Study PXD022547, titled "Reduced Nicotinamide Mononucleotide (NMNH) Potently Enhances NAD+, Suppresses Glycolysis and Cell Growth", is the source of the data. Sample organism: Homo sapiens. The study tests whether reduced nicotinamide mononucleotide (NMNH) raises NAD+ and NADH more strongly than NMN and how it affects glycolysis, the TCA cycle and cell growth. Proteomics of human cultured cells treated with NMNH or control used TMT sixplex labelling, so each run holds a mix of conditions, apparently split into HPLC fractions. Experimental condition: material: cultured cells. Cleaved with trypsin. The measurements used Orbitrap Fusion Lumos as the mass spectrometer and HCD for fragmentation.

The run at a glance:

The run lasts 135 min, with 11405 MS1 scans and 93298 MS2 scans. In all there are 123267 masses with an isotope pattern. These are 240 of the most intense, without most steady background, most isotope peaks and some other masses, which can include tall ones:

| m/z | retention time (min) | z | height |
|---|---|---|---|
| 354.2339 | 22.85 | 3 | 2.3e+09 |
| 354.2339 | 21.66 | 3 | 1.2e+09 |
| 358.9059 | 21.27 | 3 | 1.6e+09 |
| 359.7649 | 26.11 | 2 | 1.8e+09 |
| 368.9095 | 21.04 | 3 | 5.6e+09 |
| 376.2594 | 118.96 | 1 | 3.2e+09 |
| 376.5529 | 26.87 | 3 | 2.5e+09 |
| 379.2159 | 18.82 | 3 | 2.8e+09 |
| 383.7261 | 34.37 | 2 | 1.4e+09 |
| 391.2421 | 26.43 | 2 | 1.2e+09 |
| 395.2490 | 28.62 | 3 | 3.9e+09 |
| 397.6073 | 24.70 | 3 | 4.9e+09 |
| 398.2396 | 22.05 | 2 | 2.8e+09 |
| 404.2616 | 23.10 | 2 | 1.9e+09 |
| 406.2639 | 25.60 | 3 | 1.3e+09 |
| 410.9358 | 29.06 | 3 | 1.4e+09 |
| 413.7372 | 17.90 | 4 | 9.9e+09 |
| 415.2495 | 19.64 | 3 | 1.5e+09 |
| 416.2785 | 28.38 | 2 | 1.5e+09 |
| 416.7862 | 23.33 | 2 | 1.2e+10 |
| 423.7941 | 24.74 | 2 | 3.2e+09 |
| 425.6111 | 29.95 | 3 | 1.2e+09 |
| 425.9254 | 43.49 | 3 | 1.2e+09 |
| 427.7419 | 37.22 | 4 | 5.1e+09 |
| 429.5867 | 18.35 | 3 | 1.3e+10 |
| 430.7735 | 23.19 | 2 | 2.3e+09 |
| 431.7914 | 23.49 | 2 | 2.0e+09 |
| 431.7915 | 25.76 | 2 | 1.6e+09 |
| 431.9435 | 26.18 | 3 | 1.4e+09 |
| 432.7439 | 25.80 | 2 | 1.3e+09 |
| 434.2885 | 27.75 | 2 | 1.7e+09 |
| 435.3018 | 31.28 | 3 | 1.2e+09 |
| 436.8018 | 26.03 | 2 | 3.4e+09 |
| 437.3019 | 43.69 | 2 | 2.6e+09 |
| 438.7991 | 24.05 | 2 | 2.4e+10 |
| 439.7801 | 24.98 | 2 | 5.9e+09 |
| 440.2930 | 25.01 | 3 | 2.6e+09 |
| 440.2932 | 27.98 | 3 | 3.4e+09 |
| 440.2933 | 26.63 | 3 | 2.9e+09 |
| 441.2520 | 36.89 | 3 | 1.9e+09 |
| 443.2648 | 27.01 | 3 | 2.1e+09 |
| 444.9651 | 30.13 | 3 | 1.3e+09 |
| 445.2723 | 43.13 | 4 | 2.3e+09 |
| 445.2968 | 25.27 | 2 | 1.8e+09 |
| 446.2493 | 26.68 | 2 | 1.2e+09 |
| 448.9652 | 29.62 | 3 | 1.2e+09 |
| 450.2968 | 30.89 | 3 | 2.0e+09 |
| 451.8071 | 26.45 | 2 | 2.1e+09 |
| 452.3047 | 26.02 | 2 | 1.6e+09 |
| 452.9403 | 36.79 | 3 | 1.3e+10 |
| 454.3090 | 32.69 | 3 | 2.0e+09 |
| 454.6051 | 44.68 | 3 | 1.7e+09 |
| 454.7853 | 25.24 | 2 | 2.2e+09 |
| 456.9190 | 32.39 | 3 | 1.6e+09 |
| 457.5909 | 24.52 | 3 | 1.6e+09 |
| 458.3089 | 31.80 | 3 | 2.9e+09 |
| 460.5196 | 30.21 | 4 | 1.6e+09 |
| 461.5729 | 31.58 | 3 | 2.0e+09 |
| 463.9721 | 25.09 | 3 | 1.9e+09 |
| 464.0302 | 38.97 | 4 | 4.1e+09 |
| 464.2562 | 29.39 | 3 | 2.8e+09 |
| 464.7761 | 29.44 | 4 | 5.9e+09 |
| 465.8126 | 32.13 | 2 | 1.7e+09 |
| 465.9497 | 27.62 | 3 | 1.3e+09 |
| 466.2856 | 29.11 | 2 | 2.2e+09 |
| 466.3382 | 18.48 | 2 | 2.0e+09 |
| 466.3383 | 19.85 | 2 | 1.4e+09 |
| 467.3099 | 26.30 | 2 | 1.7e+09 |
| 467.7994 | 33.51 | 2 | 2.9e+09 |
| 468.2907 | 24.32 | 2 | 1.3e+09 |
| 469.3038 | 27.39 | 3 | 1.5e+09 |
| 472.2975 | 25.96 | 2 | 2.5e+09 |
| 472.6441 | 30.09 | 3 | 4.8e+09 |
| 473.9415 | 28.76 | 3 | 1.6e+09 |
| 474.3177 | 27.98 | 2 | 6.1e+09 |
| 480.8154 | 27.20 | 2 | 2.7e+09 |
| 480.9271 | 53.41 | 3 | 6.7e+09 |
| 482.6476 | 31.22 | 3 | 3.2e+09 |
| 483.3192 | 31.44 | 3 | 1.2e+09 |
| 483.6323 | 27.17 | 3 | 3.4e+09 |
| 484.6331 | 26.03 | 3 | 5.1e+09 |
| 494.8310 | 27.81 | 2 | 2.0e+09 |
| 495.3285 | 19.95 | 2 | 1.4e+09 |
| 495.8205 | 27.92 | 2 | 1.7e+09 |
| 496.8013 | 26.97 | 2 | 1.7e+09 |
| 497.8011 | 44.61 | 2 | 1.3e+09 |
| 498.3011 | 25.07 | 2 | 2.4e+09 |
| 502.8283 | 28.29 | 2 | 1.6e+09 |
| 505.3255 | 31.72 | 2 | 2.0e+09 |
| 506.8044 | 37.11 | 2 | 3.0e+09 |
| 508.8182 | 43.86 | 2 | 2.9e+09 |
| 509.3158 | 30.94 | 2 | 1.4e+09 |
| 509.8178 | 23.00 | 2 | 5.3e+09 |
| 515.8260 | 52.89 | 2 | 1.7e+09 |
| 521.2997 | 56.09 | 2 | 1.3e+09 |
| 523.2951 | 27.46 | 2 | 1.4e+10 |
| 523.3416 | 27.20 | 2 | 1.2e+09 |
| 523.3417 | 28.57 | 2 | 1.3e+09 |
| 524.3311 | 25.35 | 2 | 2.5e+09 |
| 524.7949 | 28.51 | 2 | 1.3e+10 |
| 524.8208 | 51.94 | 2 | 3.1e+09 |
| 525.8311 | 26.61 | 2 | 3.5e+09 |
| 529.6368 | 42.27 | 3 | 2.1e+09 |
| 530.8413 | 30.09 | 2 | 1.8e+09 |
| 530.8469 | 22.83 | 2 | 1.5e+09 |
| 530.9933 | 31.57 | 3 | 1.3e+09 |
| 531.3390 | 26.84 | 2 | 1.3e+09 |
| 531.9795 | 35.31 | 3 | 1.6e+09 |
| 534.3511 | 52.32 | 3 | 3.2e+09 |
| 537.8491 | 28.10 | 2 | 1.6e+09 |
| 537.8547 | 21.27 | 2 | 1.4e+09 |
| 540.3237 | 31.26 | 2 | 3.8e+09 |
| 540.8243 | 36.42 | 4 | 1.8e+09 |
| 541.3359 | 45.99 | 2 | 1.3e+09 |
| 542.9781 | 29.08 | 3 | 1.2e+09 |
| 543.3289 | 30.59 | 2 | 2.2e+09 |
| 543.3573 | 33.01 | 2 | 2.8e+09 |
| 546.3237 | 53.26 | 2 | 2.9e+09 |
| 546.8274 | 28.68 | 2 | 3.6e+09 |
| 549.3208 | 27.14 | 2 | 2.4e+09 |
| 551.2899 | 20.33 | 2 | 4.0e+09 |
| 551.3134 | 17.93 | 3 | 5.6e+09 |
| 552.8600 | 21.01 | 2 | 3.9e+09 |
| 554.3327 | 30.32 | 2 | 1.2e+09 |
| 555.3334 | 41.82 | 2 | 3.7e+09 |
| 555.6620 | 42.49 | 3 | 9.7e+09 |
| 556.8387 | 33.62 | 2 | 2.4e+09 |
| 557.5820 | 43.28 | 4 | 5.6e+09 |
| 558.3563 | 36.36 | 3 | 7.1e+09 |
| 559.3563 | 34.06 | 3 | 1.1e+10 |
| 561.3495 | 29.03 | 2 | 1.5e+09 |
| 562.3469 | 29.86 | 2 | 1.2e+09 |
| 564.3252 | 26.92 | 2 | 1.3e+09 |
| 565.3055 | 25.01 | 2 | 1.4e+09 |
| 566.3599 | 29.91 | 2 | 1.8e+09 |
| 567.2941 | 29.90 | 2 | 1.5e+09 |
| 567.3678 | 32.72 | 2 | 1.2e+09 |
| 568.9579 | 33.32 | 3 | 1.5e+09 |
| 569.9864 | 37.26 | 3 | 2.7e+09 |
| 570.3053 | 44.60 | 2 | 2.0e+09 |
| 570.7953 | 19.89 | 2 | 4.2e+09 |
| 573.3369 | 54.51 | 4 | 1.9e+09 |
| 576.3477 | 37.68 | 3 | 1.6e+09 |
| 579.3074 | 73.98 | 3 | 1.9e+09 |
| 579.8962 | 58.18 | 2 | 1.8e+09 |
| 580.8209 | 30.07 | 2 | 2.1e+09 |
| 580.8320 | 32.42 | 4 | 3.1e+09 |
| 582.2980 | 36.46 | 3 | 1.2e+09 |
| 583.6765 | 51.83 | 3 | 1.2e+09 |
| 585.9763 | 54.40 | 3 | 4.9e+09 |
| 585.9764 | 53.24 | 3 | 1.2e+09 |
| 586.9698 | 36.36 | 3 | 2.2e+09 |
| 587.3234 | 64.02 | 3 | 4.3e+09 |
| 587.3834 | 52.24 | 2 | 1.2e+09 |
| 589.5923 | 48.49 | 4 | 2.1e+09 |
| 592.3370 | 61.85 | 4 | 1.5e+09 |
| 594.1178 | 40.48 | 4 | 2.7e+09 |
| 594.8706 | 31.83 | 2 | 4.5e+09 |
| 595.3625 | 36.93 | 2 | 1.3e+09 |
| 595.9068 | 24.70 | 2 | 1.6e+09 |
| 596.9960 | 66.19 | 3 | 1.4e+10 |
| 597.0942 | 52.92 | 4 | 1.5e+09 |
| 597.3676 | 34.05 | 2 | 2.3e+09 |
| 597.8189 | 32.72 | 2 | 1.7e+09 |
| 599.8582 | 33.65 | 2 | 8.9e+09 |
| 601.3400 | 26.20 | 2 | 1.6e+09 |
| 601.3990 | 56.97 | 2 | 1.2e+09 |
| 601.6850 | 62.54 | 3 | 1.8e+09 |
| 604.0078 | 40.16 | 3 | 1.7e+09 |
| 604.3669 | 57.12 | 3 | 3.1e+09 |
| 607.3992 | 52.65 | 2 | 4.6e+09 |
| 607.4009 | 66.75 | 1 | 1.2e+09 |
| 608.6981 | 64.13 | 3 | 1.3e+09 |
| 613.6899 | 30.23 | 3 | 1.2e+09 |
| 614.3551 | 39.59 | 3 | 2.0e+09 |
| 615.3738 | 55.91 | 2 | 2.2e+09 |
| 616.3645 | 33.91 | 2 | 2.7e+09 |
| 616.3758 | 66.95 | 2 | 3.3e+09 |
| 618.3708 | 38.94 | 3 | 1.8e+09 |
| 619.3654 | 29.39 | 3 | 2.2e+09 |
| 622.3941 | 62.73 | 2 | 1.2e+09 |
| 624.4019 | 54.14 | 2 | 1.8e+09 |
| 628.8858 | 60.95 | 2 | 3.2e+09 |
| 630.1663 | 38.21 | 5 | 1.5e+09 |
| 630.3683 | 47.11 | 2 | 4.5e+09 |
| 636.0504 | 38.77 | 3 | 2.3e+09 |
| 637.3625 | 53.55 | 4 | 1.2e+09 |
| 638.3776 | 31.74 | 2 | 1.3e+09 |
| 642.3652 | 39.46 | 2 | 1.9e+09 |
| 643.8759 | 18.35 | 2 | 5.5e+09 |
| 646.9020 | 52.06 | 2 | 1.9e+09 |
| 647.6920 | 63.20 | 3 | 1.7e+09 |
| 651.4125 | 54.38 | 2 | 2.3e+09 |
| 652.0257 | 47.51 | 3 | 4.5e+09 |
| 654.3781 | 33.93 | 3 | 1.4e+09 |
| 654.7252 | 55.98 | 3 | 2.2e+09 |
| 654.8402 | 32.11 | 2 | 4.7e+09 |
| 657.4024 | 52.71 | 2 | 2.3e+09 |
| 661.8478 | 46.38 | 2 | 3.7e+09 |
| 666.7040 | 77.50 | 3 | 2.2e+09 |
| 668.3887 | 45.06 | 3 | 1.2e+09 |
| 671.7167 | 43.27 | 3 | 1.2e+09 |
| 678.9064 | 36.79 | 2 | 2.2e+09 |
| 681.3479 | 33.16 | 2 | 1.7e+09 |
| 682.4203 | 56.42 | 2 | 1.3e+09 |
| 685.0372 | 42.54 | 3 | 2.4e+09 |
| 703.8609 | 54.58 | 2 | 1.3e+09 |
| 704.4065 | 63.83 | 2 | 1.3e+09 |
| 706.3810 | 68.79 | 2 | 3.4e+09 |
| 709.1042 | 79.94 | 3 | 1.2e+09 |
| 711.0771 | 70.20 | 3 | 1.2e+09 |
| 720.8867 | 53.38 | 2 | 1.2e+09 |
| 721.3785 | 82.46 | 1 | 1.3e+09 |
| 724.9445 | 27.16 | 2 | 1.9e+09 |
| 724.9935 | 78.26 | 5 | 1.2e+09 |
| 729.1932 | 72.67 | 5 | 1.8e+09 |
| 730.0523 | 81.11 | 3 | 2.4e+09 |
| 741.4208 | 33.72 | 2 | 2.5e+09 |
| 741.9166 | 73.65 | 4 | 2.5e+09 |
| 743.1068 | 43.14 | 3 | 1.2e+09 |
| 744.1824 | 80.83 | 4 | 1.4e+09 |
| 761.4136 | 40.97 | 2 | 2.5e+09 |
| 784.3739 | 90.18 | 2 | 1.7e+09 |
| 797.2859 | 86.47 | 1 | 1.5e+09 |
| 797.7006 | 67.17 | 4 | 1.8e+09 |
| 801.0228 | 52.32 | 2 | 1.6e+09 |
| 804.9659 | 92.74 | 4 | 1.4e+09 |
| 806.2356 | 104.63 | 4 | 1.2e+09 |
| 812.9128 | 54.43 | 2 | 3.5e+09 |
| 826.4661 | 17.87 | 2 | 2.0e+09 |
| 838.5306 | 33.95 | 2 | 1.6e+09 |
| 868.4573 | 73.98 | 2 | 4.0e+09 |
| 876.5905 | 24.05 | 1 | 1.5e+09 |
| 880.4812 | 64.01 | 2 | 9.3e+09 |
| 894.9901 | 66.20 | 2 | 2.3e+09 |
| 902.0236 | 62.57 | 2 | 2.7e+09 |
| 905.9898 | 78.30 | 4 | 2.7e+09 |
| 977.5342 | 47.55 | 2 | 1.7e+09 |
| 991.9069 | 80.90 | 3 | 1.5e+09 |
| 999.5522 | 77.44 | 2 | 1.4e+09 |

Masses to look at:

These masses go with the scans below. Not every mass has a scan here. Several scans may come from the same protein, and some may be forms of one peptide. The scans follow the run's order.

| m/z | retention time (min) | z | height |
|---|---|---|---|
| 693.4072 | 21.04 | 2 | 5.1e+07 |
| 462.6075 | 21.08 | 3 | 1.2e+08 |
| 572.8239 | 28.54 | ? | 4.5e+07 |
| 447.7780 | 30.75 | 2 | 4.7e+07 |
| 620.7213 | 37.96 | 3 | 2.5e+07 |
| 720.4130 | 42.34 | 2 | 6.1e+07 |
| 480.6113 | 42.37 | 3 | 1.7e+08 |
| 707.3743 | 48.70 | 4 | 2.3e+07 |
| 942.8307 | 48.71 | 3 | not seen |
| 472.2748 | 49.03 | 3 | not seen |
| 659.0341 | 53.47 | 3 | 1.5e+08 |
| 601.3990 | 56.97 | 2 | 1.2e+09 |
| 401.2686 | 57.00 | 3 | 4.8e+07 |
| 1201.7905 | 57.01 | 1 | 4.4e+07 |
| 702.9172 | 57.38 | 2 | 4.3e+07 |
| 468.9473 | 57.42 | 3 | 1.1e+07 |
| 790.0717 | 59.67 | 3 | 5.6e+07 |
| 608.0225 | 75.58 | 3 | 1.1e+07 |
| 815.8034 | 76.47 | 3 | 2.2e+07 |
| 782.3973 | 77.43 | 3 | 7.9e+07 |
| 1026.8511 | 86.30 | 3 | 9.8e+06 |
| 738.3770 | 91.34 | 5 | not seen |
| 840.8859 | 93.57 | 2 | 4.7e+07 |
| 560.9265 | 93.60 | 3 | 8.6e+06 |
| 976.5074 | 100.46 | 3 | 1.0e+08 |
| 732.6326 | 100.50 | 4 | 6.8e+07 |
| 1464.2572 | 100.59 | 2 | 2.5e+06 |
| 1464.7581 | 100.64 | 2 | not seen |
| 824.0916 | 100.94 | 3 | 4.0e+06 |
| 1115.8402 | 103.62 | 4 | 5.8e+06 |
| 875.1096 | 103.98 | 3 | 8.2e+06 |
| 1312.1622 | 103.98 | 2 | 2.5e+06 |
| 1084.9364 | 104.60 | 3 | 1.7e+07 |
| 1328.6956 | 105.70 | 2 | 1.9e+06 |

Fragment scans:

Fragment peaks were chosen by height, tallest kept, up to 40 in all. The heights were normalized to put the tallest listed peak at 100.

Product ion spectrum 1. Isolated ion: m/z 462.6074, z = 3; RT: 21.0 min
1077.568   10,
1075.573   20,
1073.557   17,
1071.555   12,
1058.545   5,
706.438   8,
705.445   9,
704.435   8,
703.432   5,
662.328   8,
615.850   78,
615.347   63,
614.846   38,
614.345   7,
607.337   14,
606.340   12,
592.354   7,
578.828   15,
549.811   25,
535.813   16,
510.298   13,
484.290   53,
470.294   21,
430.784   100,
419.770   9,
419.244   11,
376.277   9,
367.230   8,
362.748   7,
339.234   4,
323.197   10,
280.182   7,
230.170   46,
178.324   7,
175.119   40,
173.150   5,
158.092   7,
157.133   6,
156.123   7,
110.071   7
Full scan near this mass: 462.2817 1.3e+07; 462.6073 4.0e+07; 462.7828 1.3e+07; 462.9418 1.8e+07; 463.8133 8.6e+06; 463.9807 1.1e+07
Hits:
1) (+229.16)-HK(+229.16)NEMLR [high]
Peak labels: 484.290 b(4)²⁺, 230.170 cleaved tag, 175.119 y(1), 549.811 b(5)²⁺, 510.298 y(6)²⁺, 419.244 y(3), 419.770 b(3)²⁺, 662.328 y(5), 367.230 b(1), 362.748 b(2)²⁺, 158.092 y(1)-NH3, 110.071 Imm-H, 339.234 a(1)

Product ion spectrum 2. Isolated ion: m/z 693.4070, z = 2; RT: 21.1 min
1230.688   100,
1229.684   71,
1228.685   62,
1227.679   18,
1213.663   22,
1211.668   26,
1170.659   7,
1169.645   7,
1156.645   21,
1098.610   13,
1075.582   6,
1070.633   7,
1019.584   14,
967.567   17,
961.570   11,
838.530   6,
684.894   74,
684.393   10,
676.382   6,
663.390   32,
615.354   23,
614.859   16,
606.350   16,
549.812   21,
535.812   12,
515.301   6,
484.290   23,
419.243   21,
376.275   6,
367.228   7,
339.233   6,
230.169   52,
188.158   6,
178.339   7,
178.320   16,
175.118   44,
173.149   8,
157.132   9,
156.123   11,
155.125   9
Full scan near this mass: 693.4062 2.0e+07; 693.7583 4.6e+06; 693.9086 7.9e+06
Same neutral mass as scan 1, in a different charge state and at about the same time. The peaks in common include scan 1's b(1), b(4)²⁺, b(5)²⁺, y(1) and y(3).
Hits:
1) (+229.16)-HK(+229.16)NEMLR [fairly high]
Peak labels: 684.894 p-NH3²⁺, 230.169 cleaved tag, 175.118 y(1), 484.290 b(4)²⁺, 549.812 b(5)²⁺, 419.243 y(3), 967.567 b(4), 606.350 b(6)²⁺, 1019.584 y(6), 1098.610 b(5), 684.393 p-H2O²⁺, 367.228 b(1), 339.233 a(1), 838.530 b(3)

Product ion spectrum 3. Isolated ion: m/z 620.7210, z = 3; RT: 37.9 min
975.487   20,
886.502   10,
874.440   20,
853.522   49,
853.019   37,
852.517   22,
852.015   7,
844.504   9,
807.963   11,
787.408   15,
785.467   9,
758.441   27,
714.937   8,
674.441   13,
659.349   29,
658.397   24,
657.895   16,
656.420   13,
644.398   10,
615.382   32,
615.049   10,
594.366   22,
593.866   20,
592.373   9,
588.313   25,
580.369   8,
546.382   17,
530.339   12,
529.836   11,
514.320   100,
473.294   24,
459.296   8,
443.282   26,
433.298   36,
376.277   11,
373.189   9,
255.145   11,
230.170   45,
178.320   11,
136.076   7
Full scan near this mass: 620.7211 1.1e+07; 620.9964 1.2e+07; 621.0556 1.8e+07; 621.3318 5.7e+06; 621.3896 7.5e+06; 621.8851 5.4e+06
Hits:
1) (+229.16)-QK(+229.16)TELQQIGK(+229.16) [high]
Peak labels: 230.170 cleaved tag, 433.298 y(2), 473.294 b(4)²⁺, 658.397 b(7)²⁺+i, 594.366 b(6)²⁺+i, 593.866 b(6)²⁺, 546.382 y(3), 657.895 b(7)²⁺, 674.441 y(4), 530.339 b(5)²⁺+i, 376.277 y(1), 529.836 b(5)²⁺, 615.049 p-NH3³⁺, 785.467 y(5)-NH3

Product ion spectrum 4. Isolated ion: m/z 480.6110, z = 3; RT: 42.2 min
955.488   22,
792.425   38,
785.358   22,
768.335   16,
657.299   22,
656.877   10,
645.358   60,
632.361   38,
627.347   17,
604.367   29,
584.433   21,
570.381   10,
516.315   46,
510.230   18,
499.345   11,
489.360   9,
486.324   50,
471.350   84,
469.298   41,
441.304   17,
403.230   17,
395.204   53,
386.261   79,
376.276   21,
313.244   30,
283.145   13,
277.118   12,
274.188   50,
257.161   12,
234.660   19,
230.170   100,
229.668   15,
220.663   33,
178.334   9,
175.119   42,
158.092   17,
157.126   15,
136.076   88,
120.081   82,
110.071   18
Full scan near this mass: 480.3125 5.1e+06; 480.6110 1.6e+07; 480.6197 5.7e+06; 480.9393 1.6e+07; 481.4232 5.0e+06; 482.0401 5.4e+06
Hits:
1) LK(+229.16)LAQFDYGR [high]
Peak labels: 230.170 cleaved tag, 136.076 Imm-Y, 471.350 b(2), 120.081 Imm-F, 395.204 y(3), 175.119 y(1), 657.299 y(5), 785.358 y(6), 584.433 b(3), 510.230 y(4), 158.092 y(1)-NH3, 768.335 y(6)-NH3

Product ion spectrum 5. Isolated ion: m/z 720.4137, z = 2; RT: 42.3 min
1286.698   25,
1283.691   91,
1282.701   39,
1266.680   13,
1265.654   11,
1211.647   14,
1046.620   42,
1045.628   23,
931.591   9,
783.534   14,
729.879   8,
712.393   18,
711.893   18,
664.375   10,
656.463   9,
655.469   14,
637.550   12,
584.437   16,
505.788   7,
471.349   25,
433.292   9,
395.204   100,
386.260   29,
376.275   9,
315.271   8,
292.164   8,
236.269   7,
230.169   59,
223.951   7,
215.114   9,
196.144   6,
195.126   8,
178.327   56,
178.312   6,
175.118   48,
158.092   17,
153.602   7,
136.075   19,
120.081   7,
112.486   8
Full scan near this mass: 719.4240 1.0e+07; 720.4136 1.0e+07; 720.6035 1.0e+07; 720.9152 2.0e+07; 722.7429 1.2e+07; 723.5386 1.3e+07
Same neutral mass as scan 4, at another charge and at about the same time. Shared peaks include that scan's b(2), b(3), y(1) and y(3).
Hits:
1) LK(+229.16)LAQFDYGR [high]
Peak labels: 395.204 y(3), 230.169 cleaved tag, 175.118 y(1), 471.349 b(2), 1045.628 b(7), 136.075 Imm-Y, 712.393 p-NH3²⁺+i, 711.893 p-NH3²⁺, 158.092 y(1)-NH3, 584.437 b(3), 783.534 b(5), 655.469 b(4), 215.114 y(2)-NH3, 120.081 Imm-F

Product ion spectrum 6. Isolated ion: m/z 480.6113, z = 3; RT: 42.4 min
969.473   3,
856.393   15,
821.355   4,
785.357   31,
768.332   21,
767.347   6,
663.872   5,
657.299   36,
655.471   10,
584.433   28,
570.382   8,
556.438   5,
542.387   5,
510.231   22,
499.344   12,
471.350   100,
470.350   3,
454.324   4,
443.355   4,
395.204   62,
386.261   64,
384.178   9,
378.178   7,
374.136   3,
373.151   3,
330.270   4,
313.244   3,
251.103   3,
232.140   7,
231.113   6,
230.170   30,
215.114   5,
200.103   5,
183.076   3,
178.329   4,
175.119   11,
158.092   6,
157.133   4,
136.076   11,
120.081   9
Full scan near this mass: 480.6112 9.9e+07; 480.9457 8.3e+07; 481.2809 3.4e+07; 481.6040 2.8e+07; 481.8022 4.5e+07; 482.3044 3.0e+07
The same neutral mass as scan 5, at another charge and at about the same time. Recurring here: that scan's b(2), b(3), b(4), y(1) and y(3).
Hits:
1) LK(+229.16)LAQFDYGR [high]
Peak labels: 471.350 b(2), 395.204 y(3), 657.299 y(5), 785.357 y(6), 230.170 cleaved tag, 584.433 b(3), 510.231 y(4), 768.332 y(6)-NH3, 856.393 y(7), 136.076 Imm-Y, 175.119 y(1), 655.471 b(4), 120.081 Imm-F, 384.178 y(6)-H2O²⁺, 232.140 y(2), 378.178 y(3)-NH3, 767.347 y(6)-H2O, 158.092 y(1)-NH3, 200.103 internal AQ, 542.387 internal K(+229.16)LA, 556.438 a(3), 663.872 y(9)²⁺, 215.114 y(2)-NH3, 443.355 a(2), 454.324 b(2)-NH3, 969.473 y(8)

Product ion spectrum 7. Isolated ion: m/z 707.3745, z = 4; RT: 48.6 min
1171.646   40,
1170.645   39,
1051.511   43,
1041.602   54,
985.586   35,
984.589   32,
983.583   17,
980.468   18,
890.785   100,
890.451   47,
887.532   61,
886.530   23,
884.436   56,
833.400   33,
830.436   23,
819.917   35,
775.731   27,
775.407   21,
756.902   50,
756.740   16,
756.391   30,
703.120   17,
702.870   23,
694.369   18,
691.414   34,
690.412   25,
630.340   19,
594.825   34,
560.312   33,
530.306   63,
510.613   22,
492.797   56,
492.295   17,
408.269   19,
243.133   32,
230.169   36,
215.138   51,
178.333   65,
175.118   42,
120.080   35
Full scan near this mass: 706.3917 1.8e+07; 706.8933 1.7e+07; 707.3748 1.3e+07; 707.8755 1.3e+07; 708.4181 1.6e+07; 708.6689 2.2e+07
Hits:
1) (+229.16)-K(+229.16)VEEDEAGGRFVAFSGEGQSLR [high]
Peak labels: 530.306 b(5)²⁺, 884.436 y(17)²⁺, 756.902 b(10)-NH3²⁺, 1051.511 y(10), 175.118 y(1), 1171.646 b(6)-H2O+i, 1170.645 b(6)-H2O, 230.169 cleaved tag, 120.080 Imm-F, 819.917 y(16)²⁺, 594.825 b(6)²⁺, 560.312 y(5), 833.400 y(8), 756.391 b(17)³⁺, 702.870 p-H2O⁴⁺, 830.436 b(11)-NH3²⁺, 510.613 b(10)³⁺, 630.340 b(7)²⁺, 408.269 b(3)²⁺, 694.369 b(15)³⁺, 980.468 y(9), 703.120 p-NH3⁴⁺

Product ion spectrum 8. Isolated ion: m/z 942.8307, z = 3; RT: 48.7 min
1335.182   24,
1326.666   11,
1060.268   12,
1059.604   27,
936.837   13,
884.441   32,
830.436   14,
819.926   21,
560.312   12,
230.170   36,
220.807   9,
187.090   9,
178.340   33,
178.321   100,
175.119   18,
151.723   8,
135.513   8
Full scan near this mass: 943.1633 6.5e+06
Same neutral mass as scan 7, at another charge and at about the same time. Recurring here: scan 7's y(1), y(5), y(16)²⁺ and y(17)²⁺.
Hits:
1) (+229.16)-K(+229.16)VEEDEAGGRFVAFSGEGQSLR [low]
Peak labels: 230.170 cleaved tag, 884.441 y(17)²⁺, 1059.604 b(5), 819.926 y(16)²⁺, 175.119 y(1), 830.436 b(11)-NH3²⁺, 936.837 p-H2O³⁺, 560.312 y(5), 1326.666 b(21)²⁺

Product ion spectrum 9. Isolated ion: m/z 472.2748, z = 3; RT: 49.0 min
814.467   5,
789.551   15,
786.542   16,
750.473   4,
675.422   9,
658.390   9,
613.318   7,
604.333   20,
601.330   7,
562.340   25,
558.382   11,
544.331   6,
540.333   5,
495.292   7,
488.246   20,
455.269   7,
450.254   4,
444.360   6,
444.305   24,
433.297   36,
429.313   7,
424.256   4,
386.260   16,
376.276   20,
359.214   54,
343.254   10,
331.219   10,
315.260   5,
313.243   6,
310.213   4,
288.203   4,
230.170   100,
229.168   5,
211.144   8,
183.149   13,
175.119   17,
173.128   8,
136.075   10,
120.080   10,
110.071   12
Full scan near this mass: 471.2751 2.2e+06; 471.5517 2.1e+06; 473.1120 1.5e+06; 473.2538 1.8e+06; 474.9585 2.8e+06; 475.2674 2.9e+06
Hits:
1) SSPLVNAALEGK(+229.16) [fairly high]
Peak labels: 230.170 cleaved tag, 433.297 y(2), 562.340 y(3), 376.276 y(1), 658.390 y(4)-NH3, 675.422 y(4), 544.331 y(3)-H2O

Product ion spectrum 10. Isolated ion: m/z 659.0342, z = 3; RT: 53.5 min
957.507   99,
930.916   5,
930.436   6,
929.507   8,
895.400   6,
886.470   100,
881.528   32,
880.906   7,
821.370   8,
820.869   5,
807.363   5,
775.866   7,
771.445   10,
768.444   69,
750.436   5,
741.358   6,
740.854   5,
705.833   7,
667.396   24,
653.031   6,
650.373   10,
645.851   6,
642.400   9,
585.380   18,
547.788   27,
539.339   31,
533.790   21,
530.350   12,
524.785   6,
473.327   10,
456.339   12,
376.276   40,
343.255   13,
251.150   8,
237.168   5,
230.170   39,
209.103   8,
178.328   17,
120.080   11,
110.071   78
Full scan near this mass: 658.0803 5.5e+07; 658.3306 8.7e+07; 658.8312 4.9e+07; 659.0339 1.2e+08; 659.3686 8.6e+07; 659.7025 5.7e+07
Hits:
1) (+229.16)-LLEGEDAHLTQYK(+229.16) [high]
Peak labels: 886.470 b(6), 957.507 b(7), 110.071 Imm-H, 768.444 y(4), 376.276 y(1), 230.170 cleaved tag, 881.528 y(5), 539.339 y(2), 547.788 b(8)²⁺, 667.396 y(3), 585.380 b(3), 343.255 b(1), 456.339 b(2), 771.445 b(5), 650.373 y(3)-NH3, 642.400 b(4), 929.507 a(7), 209.103 internal AH, 251.150 internal HL, 653.031 p-H2O³⁺, 645.851 b(10)-H2O²⁺, 750.436 y(4)-H2O

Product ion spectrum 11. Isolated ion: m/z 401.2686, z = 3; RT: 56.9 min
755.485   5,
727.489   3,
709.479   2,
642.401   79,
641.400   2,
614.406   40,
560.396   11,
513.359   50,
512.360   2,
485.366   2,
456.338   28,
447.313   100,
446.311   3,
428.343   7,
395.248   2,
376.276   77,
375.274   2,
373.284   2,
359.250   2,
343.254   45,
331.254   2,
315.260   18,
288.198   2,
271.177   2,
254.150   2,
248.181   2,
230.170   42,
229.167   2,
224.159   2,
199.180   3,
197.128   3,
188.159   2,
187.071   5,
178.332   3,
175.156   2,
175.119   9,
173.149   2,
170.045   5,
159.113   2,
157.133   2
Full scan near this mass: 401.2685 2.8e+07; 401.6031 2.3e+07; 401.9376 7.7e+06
Hits:
1) (+229.16)-LIGELAK(+229.16) [high]
Peak labels: 447.313 y(2), 642.401 b(4), 376.276 y(1), 513.359 b(3), 343.254 b(1), 230.170 cleaved tag, 614.406 a(4), 456.338 b(2), 315.260 a(1), 560.396 y(3), 428.343 a(2), 755.485 b(5), 187.071 internal GE, 727.489 a(5), 359.250 y(1)-NH3, 224.159 y(2)²⁺, 485.366 a(3)

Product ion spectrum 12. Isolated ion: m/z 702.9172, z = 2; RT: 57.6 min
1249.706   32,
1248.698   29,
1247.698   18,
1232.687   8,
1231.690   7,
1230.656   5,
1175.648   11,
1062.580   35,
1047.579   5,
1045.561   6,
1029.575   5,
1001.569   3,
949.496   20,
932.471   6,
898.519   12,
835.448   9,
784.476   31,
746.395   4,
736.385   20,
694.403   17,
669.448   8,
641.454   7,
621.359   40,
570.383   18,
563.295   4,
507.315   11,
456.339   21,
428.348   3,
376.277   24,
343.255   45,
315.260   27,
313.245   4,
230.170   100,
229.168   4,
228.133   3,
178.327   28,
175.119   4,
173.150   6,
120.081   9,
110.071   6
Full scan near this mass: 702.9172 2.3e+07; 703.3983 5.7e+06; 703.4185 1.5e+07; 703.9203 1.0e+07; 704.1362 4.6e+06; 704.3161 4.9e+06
Hits:
1) (+229.16)-ILNVDNMK(+229.16) [high]
Peak labels: 230.170 cleaved tag, 343.255 b(1), 621.359 y(3), 1062.580 y(7), 784.476 b(5), 315.260 a(1), 376.277 y(1), 456.339 b(2), 949.496 y(6), 736.385 y(4), 570.383 b(3), 694.403 p-NH3²⁺, 898.519 b(6), 507.315 y(2), 835.448 y(5), 669.448 b(4), 641.454 a(4), 1045.561 y(7)-NH3, 932.471 y(6)-NH3, 228.133 internal LN, 428.348 a(2)

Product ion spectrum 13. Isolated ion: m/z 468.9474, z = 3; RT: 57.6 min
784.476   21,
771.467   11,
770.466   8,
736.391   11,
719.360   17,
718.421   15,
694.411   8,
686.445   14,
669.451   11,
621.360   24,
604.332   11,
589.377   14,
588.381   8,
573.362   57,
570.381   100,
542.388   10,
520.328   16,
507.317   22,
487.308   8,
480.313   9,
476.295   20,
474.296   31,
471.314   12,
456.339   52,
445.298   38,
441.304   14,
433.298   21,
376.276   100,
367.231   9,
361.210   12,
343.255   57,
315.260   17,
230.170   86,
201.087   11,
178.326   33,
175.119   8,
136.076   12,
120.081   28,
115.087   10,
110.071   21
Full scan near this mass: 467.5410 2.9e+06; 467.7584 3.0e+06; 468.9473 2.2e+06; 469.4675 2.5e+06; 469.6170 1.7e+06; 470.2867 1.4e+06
Same neutral mass as scan 12, at another charge and at about the same time. Shared peaks include that scan's b(2), b(3), b(4), b(5), y(1), y(2), y(3) and y(4).
Hits:
1) (+229.16)-ILNVDNMK(+229.16) [high]
Peak labels: 376.276 y(1), 570.381 b(3), 230.170 cleaved tag, 343.255 b(1), 456.339 b(2), 621.360 y(3), 507.317 y(2), 784.476 b(5), 719.360 y(4)-NH3, 315.260 a(1), 604.332 y(3)-NH3, 669.451 b(4), 736.391 y(4), 542.388 a(3)

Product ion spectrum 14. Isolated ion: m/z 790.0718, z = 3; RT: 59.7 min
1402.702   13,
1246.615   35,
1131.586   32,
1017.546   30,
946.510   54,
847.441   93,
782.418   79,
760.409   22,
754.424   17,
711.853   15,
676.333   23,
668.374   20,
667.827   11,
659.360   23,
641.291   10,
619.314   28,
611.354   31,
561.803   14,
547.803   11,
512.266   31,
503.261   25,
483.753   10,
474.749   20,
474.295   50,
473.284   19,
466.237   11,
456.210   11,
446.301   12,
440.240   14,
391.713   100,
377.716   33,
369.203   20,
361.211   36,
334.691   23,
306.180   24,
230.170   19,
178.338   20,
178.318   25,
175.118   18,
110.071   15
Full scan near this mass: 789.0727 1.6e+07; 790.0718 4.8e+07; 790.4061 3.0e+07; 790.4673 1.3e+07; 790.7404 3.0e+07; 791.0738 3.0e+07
Hits:
1) (+229.16)-MIHGNPSGVDNAVSTWGGALR [high]
Peak labels: 391.713 b(5)²⁺, 847.441 y(8), 782.418 b(5), 946.510 y(9), 474.295 b(2), 361.211 b(1), 1246.615 y(12), 1131.586 y(11), 611.354 b(3), 512.266 b(8)²⁺, 1017.546 y(10), 619.314 b(10)²⁺, 503.261 b(8)-H2O²⁺, 306.180 b(3)²⁺, 334.691 b(4)²⁺, 659.360 y(6), 676.333 b(11)²⁺, 760.409 y(7), 474.749 b(7)-H2O²⁺, 668.374 b(4), 473.284 y(5), 230.170 cleaved tag, 175.118 y(1), 754.424 a(5), 711.853 b(12)²⁺, 110.071 Imm-H, 561.803 b(9)²⁺, 440.240 b(6)²⁺, 1402.702 y(14), 446.301 a(2), 456.210 internal PSGVD, 667.827 b(11)-NH3²⁺, 483.753 b(7)²⁺

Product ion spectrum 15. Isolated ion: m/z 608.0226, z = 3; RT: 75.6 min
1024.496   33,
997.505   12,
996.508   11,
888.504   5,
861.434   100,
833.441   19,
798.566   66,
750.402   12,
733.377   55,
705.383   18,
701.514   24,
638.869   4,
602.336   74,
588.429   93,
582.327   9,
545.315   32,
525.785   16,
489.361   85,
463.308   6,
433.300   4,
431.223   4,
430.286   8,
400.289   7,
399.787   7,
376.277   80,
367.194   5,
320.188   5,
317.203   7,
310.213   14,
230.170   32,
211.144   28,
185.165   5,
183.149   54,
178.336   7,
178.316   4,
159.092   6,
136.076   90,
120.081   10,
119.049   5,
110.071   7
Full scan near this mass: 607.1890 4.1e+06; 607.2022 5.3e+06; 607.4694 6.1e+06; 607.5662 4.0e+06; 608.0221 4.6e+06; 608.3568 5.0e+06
Hits:
1) (+229.16)-SIDGMQYPIVIK(+229.16) [high]
Peak labels: 861.434 b(6), 588.429 y(3), 136.076 Imm-Y, 489.361 y(2), 376.277 y(1), 602.336 b(4), 798.566 y(5), 733.377 b(5), 183.149 internal PI-CO, 1024.496 b(7), 545.315 b(3), 230.170 cleaved tag, 211.144 internal PI, 701.514 y(4), 833.441 a(6), 705.383 a(5), 310.213 internal PIV, 997.505 a(7)+i, 996.508 a(7), 430.286 b(2), 399.787 y(5)²⁺, 317.203 b(1)

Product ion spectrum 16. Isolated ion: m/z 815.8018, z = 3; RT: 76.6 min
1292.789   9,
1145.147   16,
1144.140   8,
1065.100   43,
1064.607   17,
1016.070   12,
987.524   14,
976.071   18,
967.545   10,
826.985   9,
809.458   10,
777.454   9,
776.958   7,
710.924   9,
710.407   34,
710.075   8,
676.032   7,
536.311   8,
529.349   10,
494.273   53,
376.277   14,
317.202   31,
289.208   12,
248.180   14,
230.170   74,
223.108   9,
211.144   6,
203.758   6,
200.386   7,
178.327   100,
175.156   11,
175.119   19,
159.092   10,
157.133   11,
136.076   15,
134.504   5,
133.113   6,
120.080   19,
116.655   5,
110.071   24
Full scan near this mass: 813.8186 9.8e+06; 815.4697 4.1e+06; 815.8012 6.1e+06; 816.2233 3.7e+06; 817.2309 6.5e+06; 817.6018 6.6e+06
Hits: no confident match

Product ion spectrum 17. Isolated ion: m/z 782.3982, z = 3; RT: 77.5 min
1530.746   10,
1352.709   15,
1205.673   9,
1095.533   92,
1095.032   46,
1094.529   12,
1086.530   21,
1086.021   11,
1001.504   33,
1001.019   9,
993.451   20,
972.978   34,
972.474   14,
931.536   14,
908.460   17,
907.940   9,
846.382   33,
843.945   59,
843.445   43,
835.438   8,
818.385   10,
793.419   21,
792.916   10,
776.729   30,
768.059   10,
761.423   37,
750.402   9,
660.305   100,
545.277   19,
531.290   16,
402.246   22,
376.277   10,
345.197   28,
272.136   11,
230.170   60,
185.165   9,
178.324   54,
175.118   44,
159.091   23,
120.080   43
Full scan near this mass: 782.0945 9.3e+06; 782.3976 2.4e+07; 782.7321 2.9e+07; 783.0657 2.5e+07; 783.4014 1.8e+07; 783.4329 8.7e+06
Hits:
1) (+229.16)-DAEDWFFSK(+229.16)TEELNR [high]
Peak labels: 660.305 b(4), 230.170 cleaved tag, 843.945 b(10)²⁺+i, 175.118 y(1), 843.445 b(10)²⁺, 120.080 Imm-F, 846.382 b(5), 776.729 p-NH3³⁺, 345.197 b(1), 159.091 Imm-W, 402.246 y(3), 1086.530 b(14)²⁺+i, 993.451 b(6), 545.277 b(3), 531.290 y(4), 972.474 b(12)²⁺, 1086.021 b(14)²⁺, 272.136 y(2)-NH3, 818.385 a(5), 792.916 b(9)²⁺, 907.940 b(11)²⁺, 750.402 y(10)²⁺, 1205.673 y(8)

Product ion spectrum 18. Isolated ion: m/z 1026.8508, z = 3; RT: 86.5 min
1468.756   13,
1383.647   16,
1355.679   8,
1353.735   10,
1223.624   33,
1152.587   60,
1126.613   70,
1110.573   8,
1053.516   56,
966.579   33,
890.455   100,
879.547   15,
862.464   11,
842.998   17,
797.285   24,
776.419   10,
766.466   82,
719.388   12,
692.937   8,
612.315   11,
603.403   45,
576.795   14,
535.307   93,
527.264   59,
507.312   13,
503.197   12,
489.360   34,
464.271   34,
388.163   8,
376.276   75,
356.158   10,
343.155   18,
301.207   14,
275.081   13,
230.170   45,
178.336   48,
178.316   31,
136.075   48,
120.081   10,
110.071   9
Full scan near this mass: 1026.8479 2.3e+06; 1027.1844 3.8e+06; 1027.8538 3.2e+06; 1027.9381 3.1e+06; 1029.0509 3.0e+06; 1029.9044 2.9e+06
Hits:
1) (+229.16)-AYAPSGNYVAC(+57.02)GGLDNIC(+57.02)SIYNLK(+229.16) [high]
Peak labels: 890.455 b(7), 535.307 b(3), 766.466 y(4), 376.276 y(1), 1126.613 y(7), 1152.587 b(9), 1053.516 b(8), 136.075 Imm-Y, 603.403 y(3), 230.170 cleaved tag, 464.271 b(2), 489.360 y(2), 1223.624 b(10), 966.579 y(6), 1383.647 b(11), 879.547 y(5), 301.207 b(1), 275.081 internal C(+57.02)GG, 507.312 a(3), 1468.756 y(10), 719.388 b(5), 862.464 a(7), 1353.735 y(9), 356.158 internal PSGN, 776.419 b(6), 388.163 internal NIC(+57.02)

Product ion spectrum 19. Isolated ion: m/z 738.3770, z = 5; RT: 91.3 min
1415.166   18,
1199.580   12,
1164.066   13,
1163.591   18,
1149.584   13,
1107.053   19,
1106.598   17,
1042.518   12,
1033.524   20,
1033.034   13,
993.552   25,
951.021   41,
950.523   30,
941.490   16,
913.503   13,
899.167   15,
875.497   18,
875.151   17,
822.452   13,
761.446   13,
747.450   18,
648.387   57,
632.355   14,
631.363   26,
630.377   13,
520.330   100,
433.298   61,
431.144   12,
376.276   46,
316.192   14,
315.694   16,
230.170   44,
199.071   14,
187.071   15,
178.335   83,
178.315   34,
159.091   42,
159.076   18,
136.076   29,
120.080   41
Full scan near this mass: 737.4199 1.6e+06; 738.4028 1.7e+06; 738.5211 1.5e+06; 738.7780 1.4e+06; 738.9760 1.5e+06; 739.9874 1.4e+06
Hits:
1) DAEDWFFSK(+229.16)TEELNREVATNSELVQSGK(+229.16) [fairly high]
Peak labels: 520.330 y(3), 433.298 y(2), 648.387 y(4), 376.276 y(1), 230.170 cleaved tag, 159.091 Imm-W, 120.080 Imm-F, 631.363 y(4)-NH3, 159.076 a(2), 747.450 y(5), 315.694 y(4)-H2O²⁺, 187.071 b(2), 630.377 y(4)-H2O, 431.144 b(4)

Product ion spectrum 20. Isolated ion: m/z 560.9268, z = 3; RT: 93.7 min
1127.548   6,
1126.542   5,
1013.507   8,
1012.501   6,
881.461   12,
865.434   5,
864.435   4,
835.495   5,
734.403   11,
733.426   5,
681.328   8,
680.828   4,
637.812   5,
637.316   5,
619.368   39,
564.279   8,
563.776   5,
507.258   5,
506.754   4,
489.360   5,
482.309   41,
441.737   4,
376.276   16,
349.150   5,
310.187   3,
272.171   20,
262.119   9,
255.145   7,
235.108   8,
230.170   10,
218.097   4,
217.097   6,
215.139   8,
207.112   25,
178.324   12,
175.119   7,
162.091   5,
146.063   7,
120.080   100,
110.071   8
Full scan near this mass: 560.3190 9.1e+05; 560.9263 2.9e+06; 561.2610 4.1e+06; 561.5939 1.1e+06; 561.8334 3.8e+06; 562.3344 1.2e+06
Hits:
1) (+42.01)-MFSFNMFDHPIPR [high]
Peak labels: 120.080 Imm-F, 482.309 y(4), 619.368 y(5), 207.112 internal FS-CO, 272.171 y(2), 881.461 y(7), 734.403 y(6), 262.119 internal FN, 110.071 Imm-H, 235.108 internal FS, 146.063 a(1), 175.119 y(1), 255.145 y(2)-NH3, 1127.548 y(9)+i, 217.097 internal FS-H2O, 1012.501 y(8), 563.776 y(9)²⁺, 637.812 y(10)²⁺+i, 349.150 internal SFN, 637.316 y(10)²⁺, 1126.542 y(9), 507.258 y(8)²⁺+i, 864.435 y(7)-NH3, 506.754 y(8)²⁺, 680.828 y(11)²⁺, 310.187 y(5)²⁺

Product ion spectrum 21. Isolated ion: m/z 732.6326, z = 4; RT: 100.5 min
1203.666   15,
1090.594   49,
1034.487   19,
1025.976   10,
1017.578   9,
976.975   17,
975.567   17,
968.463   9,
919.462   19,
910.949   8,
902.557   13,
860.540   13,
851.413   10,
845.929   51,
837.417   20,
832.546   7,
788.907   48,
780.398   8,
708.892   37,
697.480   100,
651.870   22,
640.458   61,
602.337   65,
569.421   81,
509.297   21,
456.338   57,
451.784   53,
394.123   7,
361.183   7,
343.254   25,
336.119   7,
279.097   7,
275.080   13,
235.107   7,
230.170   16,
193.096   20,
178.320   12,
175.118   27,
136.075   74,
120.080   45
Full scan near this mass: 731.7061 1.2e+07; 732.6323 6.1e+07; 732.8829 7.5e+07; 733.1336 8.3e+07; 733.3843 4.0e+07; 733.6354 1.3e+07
Hits:
1) (+229.16)-LLLAGYDDFNC(+57.02)NVWDALK(+229.16)ADR [high]
Peak labels: 697.480 b(5), 569.421 b(3), 136.075 Imm-Y, 602.337 y(8)²⁺, 640.458 b(4), 456.338 b(2), 451.784 y(6)²⁺, 845.929 y(12)²⁺, 1090.594 b(8), 788.907 y(11)²⁺, 120.080 Imm-F, 708.892 y(10)²⁺, 175.118 y(1), 343.254 b(1), 651.870 y(9)²⁺, 509.297 y(7)²⁺, 837.417 y(12)-NH3²⁺, 1034.487 y(15)²⁺, 919.462 y(13)²⁺, 975.567 b(7), 976.975 y(14)²⁺, 230.170 cleaved tag, 1203.666 y(8), 902.557 y(6), 860.540 b(6), 275.080 internal NC(+57.02), 1025.976 y(15)-NH3²⁺, 1017.578 y(7), 968.463 y(14)-NH3²⁺, 910.949 y(13)-NH3²⁺, 780.398 y(11)-NH3²⁺, 832.546 a(6), 336.119 internal GYD, 279.097 internal YD, 361.183 y(3), 394.123 internal YDD

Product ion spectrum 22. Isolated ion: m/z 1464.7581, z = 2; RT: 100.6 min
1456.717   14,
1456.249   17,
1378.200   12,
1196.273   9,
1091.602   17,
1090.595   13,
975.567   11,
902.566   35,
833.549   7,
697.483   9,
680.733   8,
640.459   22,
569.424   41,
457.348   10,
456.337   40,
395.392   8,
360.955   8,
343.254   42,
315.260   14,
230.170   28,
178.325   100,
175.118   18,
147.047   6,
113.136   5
Hits:
1) (+229.16)-LLLAGYDDFNC(+57.02)NVWDALK(+229.16)ADR with an M+1 precursor [fairly high]
Peak labels: 343.254 b(1), 569.424 b(3), 456.337 b(2), 902.566 y(6), 230.170 cleaved tag, 640.459 b(4), 175.118 y(1), 1091.602 b(8)+i, 315.260 a(1), 1090.595 b(8), 975.567 b(7), 697.483 b(5)

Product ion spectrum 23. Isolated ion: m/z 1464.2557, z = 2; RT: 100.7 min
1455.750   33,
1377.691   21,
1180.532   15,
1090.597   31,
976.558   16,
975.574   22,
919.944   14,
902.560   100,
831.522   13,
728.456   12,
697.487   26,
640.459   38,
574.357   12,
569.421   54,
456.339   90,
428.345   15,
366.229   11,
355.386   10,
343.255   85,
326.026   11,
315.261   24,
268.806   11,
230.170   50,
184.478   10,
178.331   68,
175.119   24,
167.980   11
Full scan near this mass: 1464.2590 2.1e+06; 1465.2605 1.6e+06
Same neutral mass as scan 21, in a different charge state and at about the same time. Recurring here: that scan's b(2), b(3), b(4), b(5), b(7), b(8), y(1) and y(6).
Hits:
1) (+229.16)-LLLAGYDDFNC(+57.02)NVWDALK(+229.16)ADR [high]
Peak labels: 902.560 y(6), 456.339 b(2), 343.255 b(1), 569.421 b(3), 230.170 cleaved tag, 640.459 b(4), 1455.750 p-NH3²⁺, 1090.597 b(8), 697.487 b(5), 175.119 y(1), 315.261 a(1), 975.574 b(7), 428.345 a(2), 831.522 y(5)

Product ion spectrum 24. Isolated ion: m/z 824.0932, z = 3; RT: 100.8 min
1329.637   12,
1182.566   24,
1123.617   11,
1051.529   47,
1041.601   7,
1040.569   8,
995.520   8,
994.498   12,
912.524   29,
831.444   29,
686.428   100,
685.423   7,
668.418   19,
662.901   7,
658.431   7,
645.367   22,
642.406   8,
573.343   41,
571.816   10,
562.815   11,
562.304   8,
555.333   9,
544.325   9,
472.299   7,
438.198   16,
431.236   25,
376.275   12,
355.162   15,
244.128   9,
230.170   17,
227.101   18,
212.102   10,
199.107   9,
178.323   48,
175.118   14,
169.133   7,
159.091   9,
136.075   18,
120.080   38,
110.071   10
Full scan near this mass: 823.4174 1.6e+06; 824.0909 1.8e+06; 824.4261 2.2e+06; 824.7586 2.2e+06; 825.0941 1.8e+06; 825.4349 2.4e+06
Hits:
1) (+229.16)-ELTLPEQTFMGYWTIGQAR [high]
Peak labels: 686.428 b(4), 1051.529 y(9), 573.343 b(3), 120.080 Imm-F, 912.524 b(6), 831.444 y(7), 431.236 y(4), 1182.566 y(10), 645.367 y(6), 668.418 b(4)-H2O, 227.101 internal PE, 136.075 Imm-Y, 230.170 cleaved tag, 355.162 internal PEQ, 175.118 y(1), 994.498 y(8), 1329.637 y(11), 1123.617 b(8)-H2O, 544.325 y(5), 199.107 internal PE-CO, 159.091 Imm-W, 555.333 b(3)-H2O, 1040.569 b(7), 658.431 a(4), 472.299 b(2)

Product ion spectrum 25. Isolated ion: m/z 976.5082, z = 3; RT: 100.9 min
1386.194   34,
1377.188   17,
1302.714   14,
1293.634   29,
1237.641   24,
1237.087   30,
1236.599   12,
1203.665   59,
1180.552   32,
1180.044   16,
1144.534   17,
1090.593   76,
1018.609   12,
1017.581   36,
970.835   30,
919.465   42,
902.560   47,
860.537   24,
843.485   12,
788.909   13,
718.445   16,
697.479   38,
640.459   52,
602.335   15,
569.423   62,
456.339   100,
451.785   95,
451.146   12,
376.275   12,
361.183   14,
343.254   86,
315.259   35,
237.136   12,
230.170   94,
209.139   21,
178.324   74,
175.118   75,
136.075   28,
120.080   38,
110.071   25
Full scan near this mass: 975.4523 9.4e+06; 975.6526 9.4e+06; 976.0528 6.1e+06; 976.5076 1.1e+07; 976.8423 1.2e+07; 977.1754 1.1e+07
Same neutral mass as scan 21, in a different charge state and at about the same time. Recurring here: scan 21's y(3), y(6), y(6)²⁺, y(7), y(8), y(8)²⁺, y(11)²⁺ and y(13)²⁺.
Hits:
1) (+229.16)-LLLAGYDDFNC(+57.02)NVWDALK(+229.16)ADR [high]
Peak labels: 456.339 b(2), 451.785 y(6)²⁺, 230.170 cleaved tag, 343.254 b(1), 1090.593 b(8), 175.118 y(1), 569.423 b(3), 1203.665 y(8), 640.459 b(4), 902.560 y(6), 919.465 y(13)²⁺, 120.080 Imm-F, 697.479 b(5), 1017.581 y(7), 315.259 a(1), 1180.552 y(18)²⁺+i, 970.835 p-NH3³⁺, 136.075 Imm-Y, 860.537 b(6), 1144.534 y(17)²⁺, 1377.188 b(20)²⁺, 718.445 y(4), 1180.044 y(18)²⁺, 602.335 y(8)²⁺, 361.183 y(3), 1302.714 y(9), 788.909 y(11)²⁺, 1236.599 y(19)²⁺, 451.146 internal GYDD

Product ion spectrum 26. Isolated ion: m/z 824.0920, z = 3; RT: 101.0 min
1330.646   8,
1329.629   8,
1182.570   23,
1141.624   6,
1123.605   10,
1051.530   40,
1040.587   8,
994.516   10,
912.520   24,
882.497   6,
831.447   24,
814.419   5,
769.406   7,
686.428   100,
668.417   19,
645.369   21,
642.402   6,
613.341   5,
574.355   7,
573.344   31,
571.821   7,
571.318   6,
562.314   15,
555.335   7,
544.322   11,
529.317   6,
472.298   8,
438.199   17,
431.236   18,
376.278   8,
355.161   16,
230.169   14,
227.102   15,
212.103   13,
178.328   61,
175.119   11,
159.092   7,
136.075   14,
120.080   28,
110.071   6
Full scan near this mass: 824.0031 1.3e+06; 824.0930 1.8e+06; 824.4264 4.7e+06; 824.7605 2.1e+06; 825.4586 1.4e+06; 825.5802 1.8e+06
The same precursor as scan 24 and at about the same time. The peaks in common include scan 24's y(4), y(5), y(6), y(7), y(8), y(9), y(10) and y(11).
Hits:
1) (+229.16)-ELTLPEQTFMGYWTIGQAR [high]
Peak labels: 686.428 b(4), 1051.530 y(9), 573.344 b(3), 120.080 Imm-F, 831.447 y(7), 912.520 b(6), 1182.570 y(10), 645.369 y(6), 668.417 b(4)-H2O, 431.236 y(4), 355.161 internal PEQ, 227.102 internal PE, 136.075 Imm-Y, 230.169 cleaved tag, 544.322 y(5), 175.119 y(1), 994.516 y(8), 1123.605 b(8)-H2O, 1040.587 b(7), 472.298 b(2), 1329.629 y(11), 159.092 Imm-W, 555.335 b(3)-H2O, 1141.624 b(8), 814.419 y(7)-NH3

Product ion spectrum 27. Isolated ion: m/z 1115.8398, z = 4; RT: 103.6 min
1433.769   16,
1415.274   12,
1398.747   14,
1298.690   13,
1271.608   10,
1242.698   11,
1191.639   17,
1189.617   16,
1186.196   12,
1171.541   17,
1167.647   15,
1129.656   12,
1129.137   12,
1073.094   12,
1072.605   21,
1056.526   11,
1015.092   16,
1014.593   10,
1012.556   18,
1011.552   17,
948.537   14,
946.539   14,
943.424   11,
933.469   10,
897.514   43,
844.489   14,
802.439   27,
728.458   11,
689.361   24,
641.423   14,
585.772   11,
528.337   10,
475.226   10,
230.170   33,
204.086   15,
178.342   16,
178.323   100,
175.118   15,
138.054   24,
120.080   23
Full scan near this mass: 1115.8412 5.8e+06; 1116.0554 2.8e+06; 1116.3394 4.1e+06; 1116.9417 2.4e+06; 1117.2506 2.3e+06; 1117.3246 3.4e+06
Hits:
1) (+229.16)-QVALSFAQDFQEAGGSVLTN(+0.98)FEVK(+229.16)GIEMAK(+229.16)ESPSR with an M+1 precursor [low]
Peak labels: 230.170 cleaved tag, 120.080 Imm-F, 1191.639 y(17)²⁺, 1433.769 y(11), 175.118 y(1), 641.423 b(4), 946.539 b(7), 728.458 b(5), 528.337 b(3)

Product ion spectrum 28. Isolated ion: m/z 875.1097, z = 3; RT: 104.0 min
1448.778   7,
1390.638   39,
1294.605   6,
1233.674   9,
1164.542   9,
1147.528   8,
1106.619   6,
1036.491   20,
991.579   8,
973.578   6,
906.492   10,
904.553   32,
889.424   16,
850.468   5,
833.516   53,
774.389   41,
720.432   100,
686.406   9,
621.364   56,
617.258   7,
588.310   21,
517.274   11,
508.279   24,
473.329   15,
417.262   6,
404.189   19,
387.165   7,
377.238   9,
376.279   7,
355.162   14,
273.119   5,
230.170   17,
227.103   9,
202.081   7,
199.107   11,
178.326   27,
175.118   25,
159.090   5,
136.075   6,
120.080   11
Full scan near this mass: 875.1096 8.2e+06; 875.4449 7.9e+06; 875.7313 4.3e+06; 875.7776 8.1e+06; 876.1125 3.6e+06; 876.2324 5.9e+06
Hits:
1) (+229.16)-FMLVLASNQPEQFDWAINDR [high]
Peak labels: 720.432 b(4), 621.364 b(3), 833.516 b(5), 774.389 y(6), 1390.638 y(11), 904.553 b(6), 175.118 y(1), 508.279 b(2), 588.310 y(5), 1036.491 y(8), 404.189 y(3), 230.170 cleaved tag, 889.424 y(7), 355.162 internal QPE, 517.274 y(4), 120.080 Imm-F, 199.107 internal PE-CO, 1164.542 y(9), 377.238 b(1), 227.103 internal PE, 991.579 b(7), 617.258 internal PEQFD, 202.081 internal SN, 387.165 y(3)-NH3, 973.578 b(7)-H2O, 273.119 y(2)-NH3, 159.090 Imm-W

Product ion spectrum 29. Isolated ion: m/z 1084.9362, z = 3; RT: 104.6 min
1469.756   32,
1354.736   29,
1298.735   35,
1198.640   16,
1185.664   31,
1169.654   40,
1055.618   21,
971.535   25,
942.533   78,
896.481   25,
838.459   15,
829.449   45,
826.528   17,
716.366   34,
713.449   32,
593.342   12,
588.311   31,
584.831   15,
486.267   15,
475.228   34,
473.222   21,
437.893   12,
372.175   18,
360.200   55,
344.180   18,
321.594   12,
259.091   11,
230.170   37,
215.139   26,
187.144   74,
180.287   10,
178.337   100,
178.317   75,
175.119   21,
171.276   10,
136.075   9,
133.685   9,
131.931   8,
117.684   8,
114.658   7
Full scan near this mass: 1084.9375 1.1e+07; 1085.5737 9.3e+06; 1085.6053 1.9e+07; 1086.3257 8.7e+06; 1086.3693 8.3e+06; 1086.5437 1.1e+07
Hits:
1) TIEELQNK(+229.16)ILTATVDNANILLQIDNAR [high]
Peak labels: 942.533 y(8), 187.144 a(2), 360.200 y(3), 829.449 y(7), 1169.654 y(10), 230.170 cleaved tag, 1298.735 b(9), 475.228 y(4), 716.366 y(6), 1469.756 y(13), 713.449 internal LQNK(+229.16), 1185.664 b(8), 588.311 y(5), 1354.736 y(12), 215.139 b(2), 175.119 y(1), 473.222 b(4), 1055.618 y(9), 344.180 b(3), 372.175 internal IEE, 584.831 b(8)-NH3²⁺, 593.342 b(8)²⁺, 259.091 internal EE

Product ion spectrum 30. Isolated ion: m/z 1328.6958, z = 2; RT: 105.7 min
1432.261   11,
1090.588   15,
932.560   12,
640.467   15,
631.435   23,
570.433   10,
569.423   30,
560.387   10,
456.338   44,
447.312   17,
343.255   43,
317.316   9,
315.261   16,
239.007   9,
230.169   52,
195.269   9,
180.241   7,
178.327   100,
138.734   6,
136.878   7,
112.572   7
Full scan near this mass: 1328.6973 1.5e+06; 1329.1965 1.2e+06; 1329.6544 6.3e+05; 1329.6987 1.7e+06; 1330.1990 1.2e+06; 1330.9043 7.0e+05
Compared with scan 23, this peptide measures about 271.12 Da lighter. The peaks in common include scan 23's b(1), b(2), b(3), b(4) and b(8). Moved by the same mass: that scan's y(6) to 631.435 (y(4) here).
Hits:
1) (+229.16)-LLLAGYDDFNC(+57.02)NVWDALK(+229.16)A [fairly high]
Peak labels: 230.169 cleaved tag, 456.338 b(2), 343.255 b(1), 569.423 b(3), 631.435 y(4), 447.312 y(2), 315.261 a(1), 1090.588 b(8), 640.467 b(4), 560.387 y(3)

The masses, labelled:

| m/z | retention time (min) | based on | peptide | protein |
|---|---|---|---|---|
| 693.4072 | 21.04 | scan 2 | (+229.16)-HK(+229.16)NEMLR | ATAD3A (or a close relative) |
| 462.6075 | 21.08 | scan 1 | (+229.16)-HK(+229.16)NEMLR | ATAD3A (or a close relative) |
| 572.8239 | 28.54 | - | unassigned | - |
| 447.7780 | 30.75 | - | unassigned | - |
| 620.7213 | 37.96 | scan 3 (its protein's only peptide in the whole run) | (+229.16)-QK(+229.16)TELQQIGK(+229.16) | TUT4 (rests on one peptide) |
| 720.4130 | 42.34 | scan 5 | LK(+229.16)LAQFDYGR | ATAD3A (or a close relative) |
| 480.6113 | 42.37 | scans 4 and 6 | LK(+229.16)LAQFDYGR | ATAD3A (or a close relative) |
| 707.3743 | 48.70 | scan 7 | (+229.16)-K(+229.16)VEEDEAGGRFVAFSGEGQSLR | UFD1 |
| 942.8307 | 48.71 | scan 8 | (+229.16)-K(+229.16)VEEDEAGGRFVAFSGEGQSLR (uncertain) | UFD1, if the peptide is right |
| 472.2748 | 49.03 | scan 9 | SSPLVNAALEGK(+229.16) | VWA8 |
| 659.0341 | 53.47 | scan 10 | (+229.16)-LLEGEDAHLTQYK(+229.16) | KRT17 (or a close relative), a contaminant |
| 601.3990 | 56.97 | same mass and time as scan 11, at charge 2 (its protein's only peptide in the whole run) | (+229.16)-LIGELAK(+229.16) | S100A13 (rests on one peptide) |
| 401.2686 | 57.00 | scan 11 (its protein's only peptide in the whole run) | (+229.16)-LIGELAK(+229.16) | S100A13 (rests on one peptide) |
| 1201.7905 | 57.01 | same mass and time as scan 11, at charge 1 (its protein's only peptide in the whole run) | (+229.16)-LIGELAK(+229.16) | S100A13 (rests on one peptide) |
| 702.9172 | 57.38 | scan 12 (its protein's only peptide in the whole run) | (+229.16)-ILNVDNMK(+229.16) | TBC1D15 (or a close relative) (rests on one peptide) |
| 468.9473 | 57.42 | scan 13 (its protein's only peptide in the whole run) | (+229.16)-ILNVDNMK(+229.16) | TBC1D15 (or a close relative) (rests on one peptide) |
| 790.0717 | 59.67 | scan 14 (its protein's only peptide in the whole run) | (+229.16)-MIHGNPSGVDNAVSTWGGALR | MVK (rests on one peptide) |
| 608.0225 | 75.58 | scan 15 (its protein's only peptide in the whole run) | (+229.16)-SIDGMQYPIVIK(+229.16) | L2HGDH (rests on one peptide) |
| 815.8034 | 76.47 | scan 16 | unassigned | - |
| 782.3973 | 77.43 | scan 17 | (+229.16)-DAEDWFFSK(+229.16)TEELNR | KRT17 (or a close relative), a contaminant |
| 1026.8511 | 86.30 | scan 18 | (+229.16)-AYAPSGNYVAC(+57.02)GGLDNIC(+57.02)SIYNLK(+229.16) | GNB1 (or a close relative) |
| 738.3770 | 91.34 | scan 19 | DAEDWFFSK(+229.16)TEELNREVATNSELVQSGK(+229.16) | KRT17 (or a close relative), a contaminant |
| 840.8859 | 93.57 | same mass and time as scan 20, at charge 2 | (+42.01)-MFSFNMFDHPIPR | UFD1 |
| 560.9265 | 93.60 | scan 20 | (+42.01)-MFSFNMFDHPIPR | UFD1 |
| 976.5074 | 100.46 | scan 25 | (+229.16)-LLLAGYDDFNC(+57.02)NVWDALK(+229.16)ADR | GNB1 |
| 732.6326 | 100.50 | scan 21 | (+229.16)-LLLAGYDDFNC(+57.02)NVWDALK(+229.16)ADR | GNB1 |
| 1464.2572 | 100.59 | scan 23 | (+229.16)-LLLAGYDDFNC(+57.02)NVWDALK(+229.16)ADR | GNB1 |
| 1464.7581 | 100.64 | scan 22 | (+229.16)-LLLAGYDDFNC(+57.02)NVWDALK(+229.16)ADR with an M+1 precursor | GNB1 |
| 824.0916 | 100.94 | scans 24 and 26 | (+229.16)-ELTLPEQTFMGYWTIGQAR | VWA8 |
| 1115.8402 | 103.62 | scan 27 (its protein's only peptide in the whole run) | (+229.16)-QVALSFAQDFQEAGGSVLTN(+0.98)FEVK(+229.16)GIEMAK(+229.16)ESPSR with an M+1 precursor (uncertain) | L2HGDH, if the peptide is right (rests on one peptide) |
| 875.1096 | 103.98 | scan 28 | (+229.16)-FMLVLASNQPEQFDWAINDR | ATAD3A |
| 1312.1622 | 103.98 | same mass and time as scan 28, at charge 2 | (+229.16)-FMLVLASNQPEQFDWAINDR | ATAD3A |
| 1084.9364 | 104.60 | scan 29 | TIEELQNK(+229.16)ILTATVDNANILLQIDNAR | KRT17 (or a close relative), a contaminant |
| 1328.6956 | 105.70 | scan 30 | (+229.16)-LLLAGYDDFNC(+57.02)NVWDALK(+229.16)A | GNB1 |

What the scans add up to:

- Scans 1, 2, 4, 5, 6 and 28: 3 peptides of ATPase family AAA domain-containing protein 3A (ATAD3A, Q9NVI7). These scans cover residues 182-188, 447-466 and 504-513 of its 586 residues. 2 of the peptides could also come from a close relative.
- Scans 7 and 20: 2 peptides of Ubiquitin recognition factor in ER-associated degradation protein 1 (UFD1, Q92890). These scans cover residues 1-13 and 280-301 of its 307 residues. Scan 8 may belong here too.
- Scans 9, 24 and 26: 2 peptides of von Willebrand factor A domain-containing protein 8 (VWA8, A3KMH1). These scans cover residues 498-509 and 1039-1057 of its 1905 residues.
- Scans 10, 17, 19 and 29: 4 peptides of Keratin, type I cytoskeletal 17 (KRT17, Q04695), a common contaminant. These scans cover residues 137-163, 270-297 and 387-399 of its 432 residues.
- Scans 18, 21, 22, 23, 25 and 30: 3 peptides of Guanine nucleotide-binding protein G(I)/G(S)/G(T) subunit beta-1 (GNB1, P62873). These scans cover residues 104-127 and 284-304 of its 340 residues. 1 of the peptides could also come from a close relative.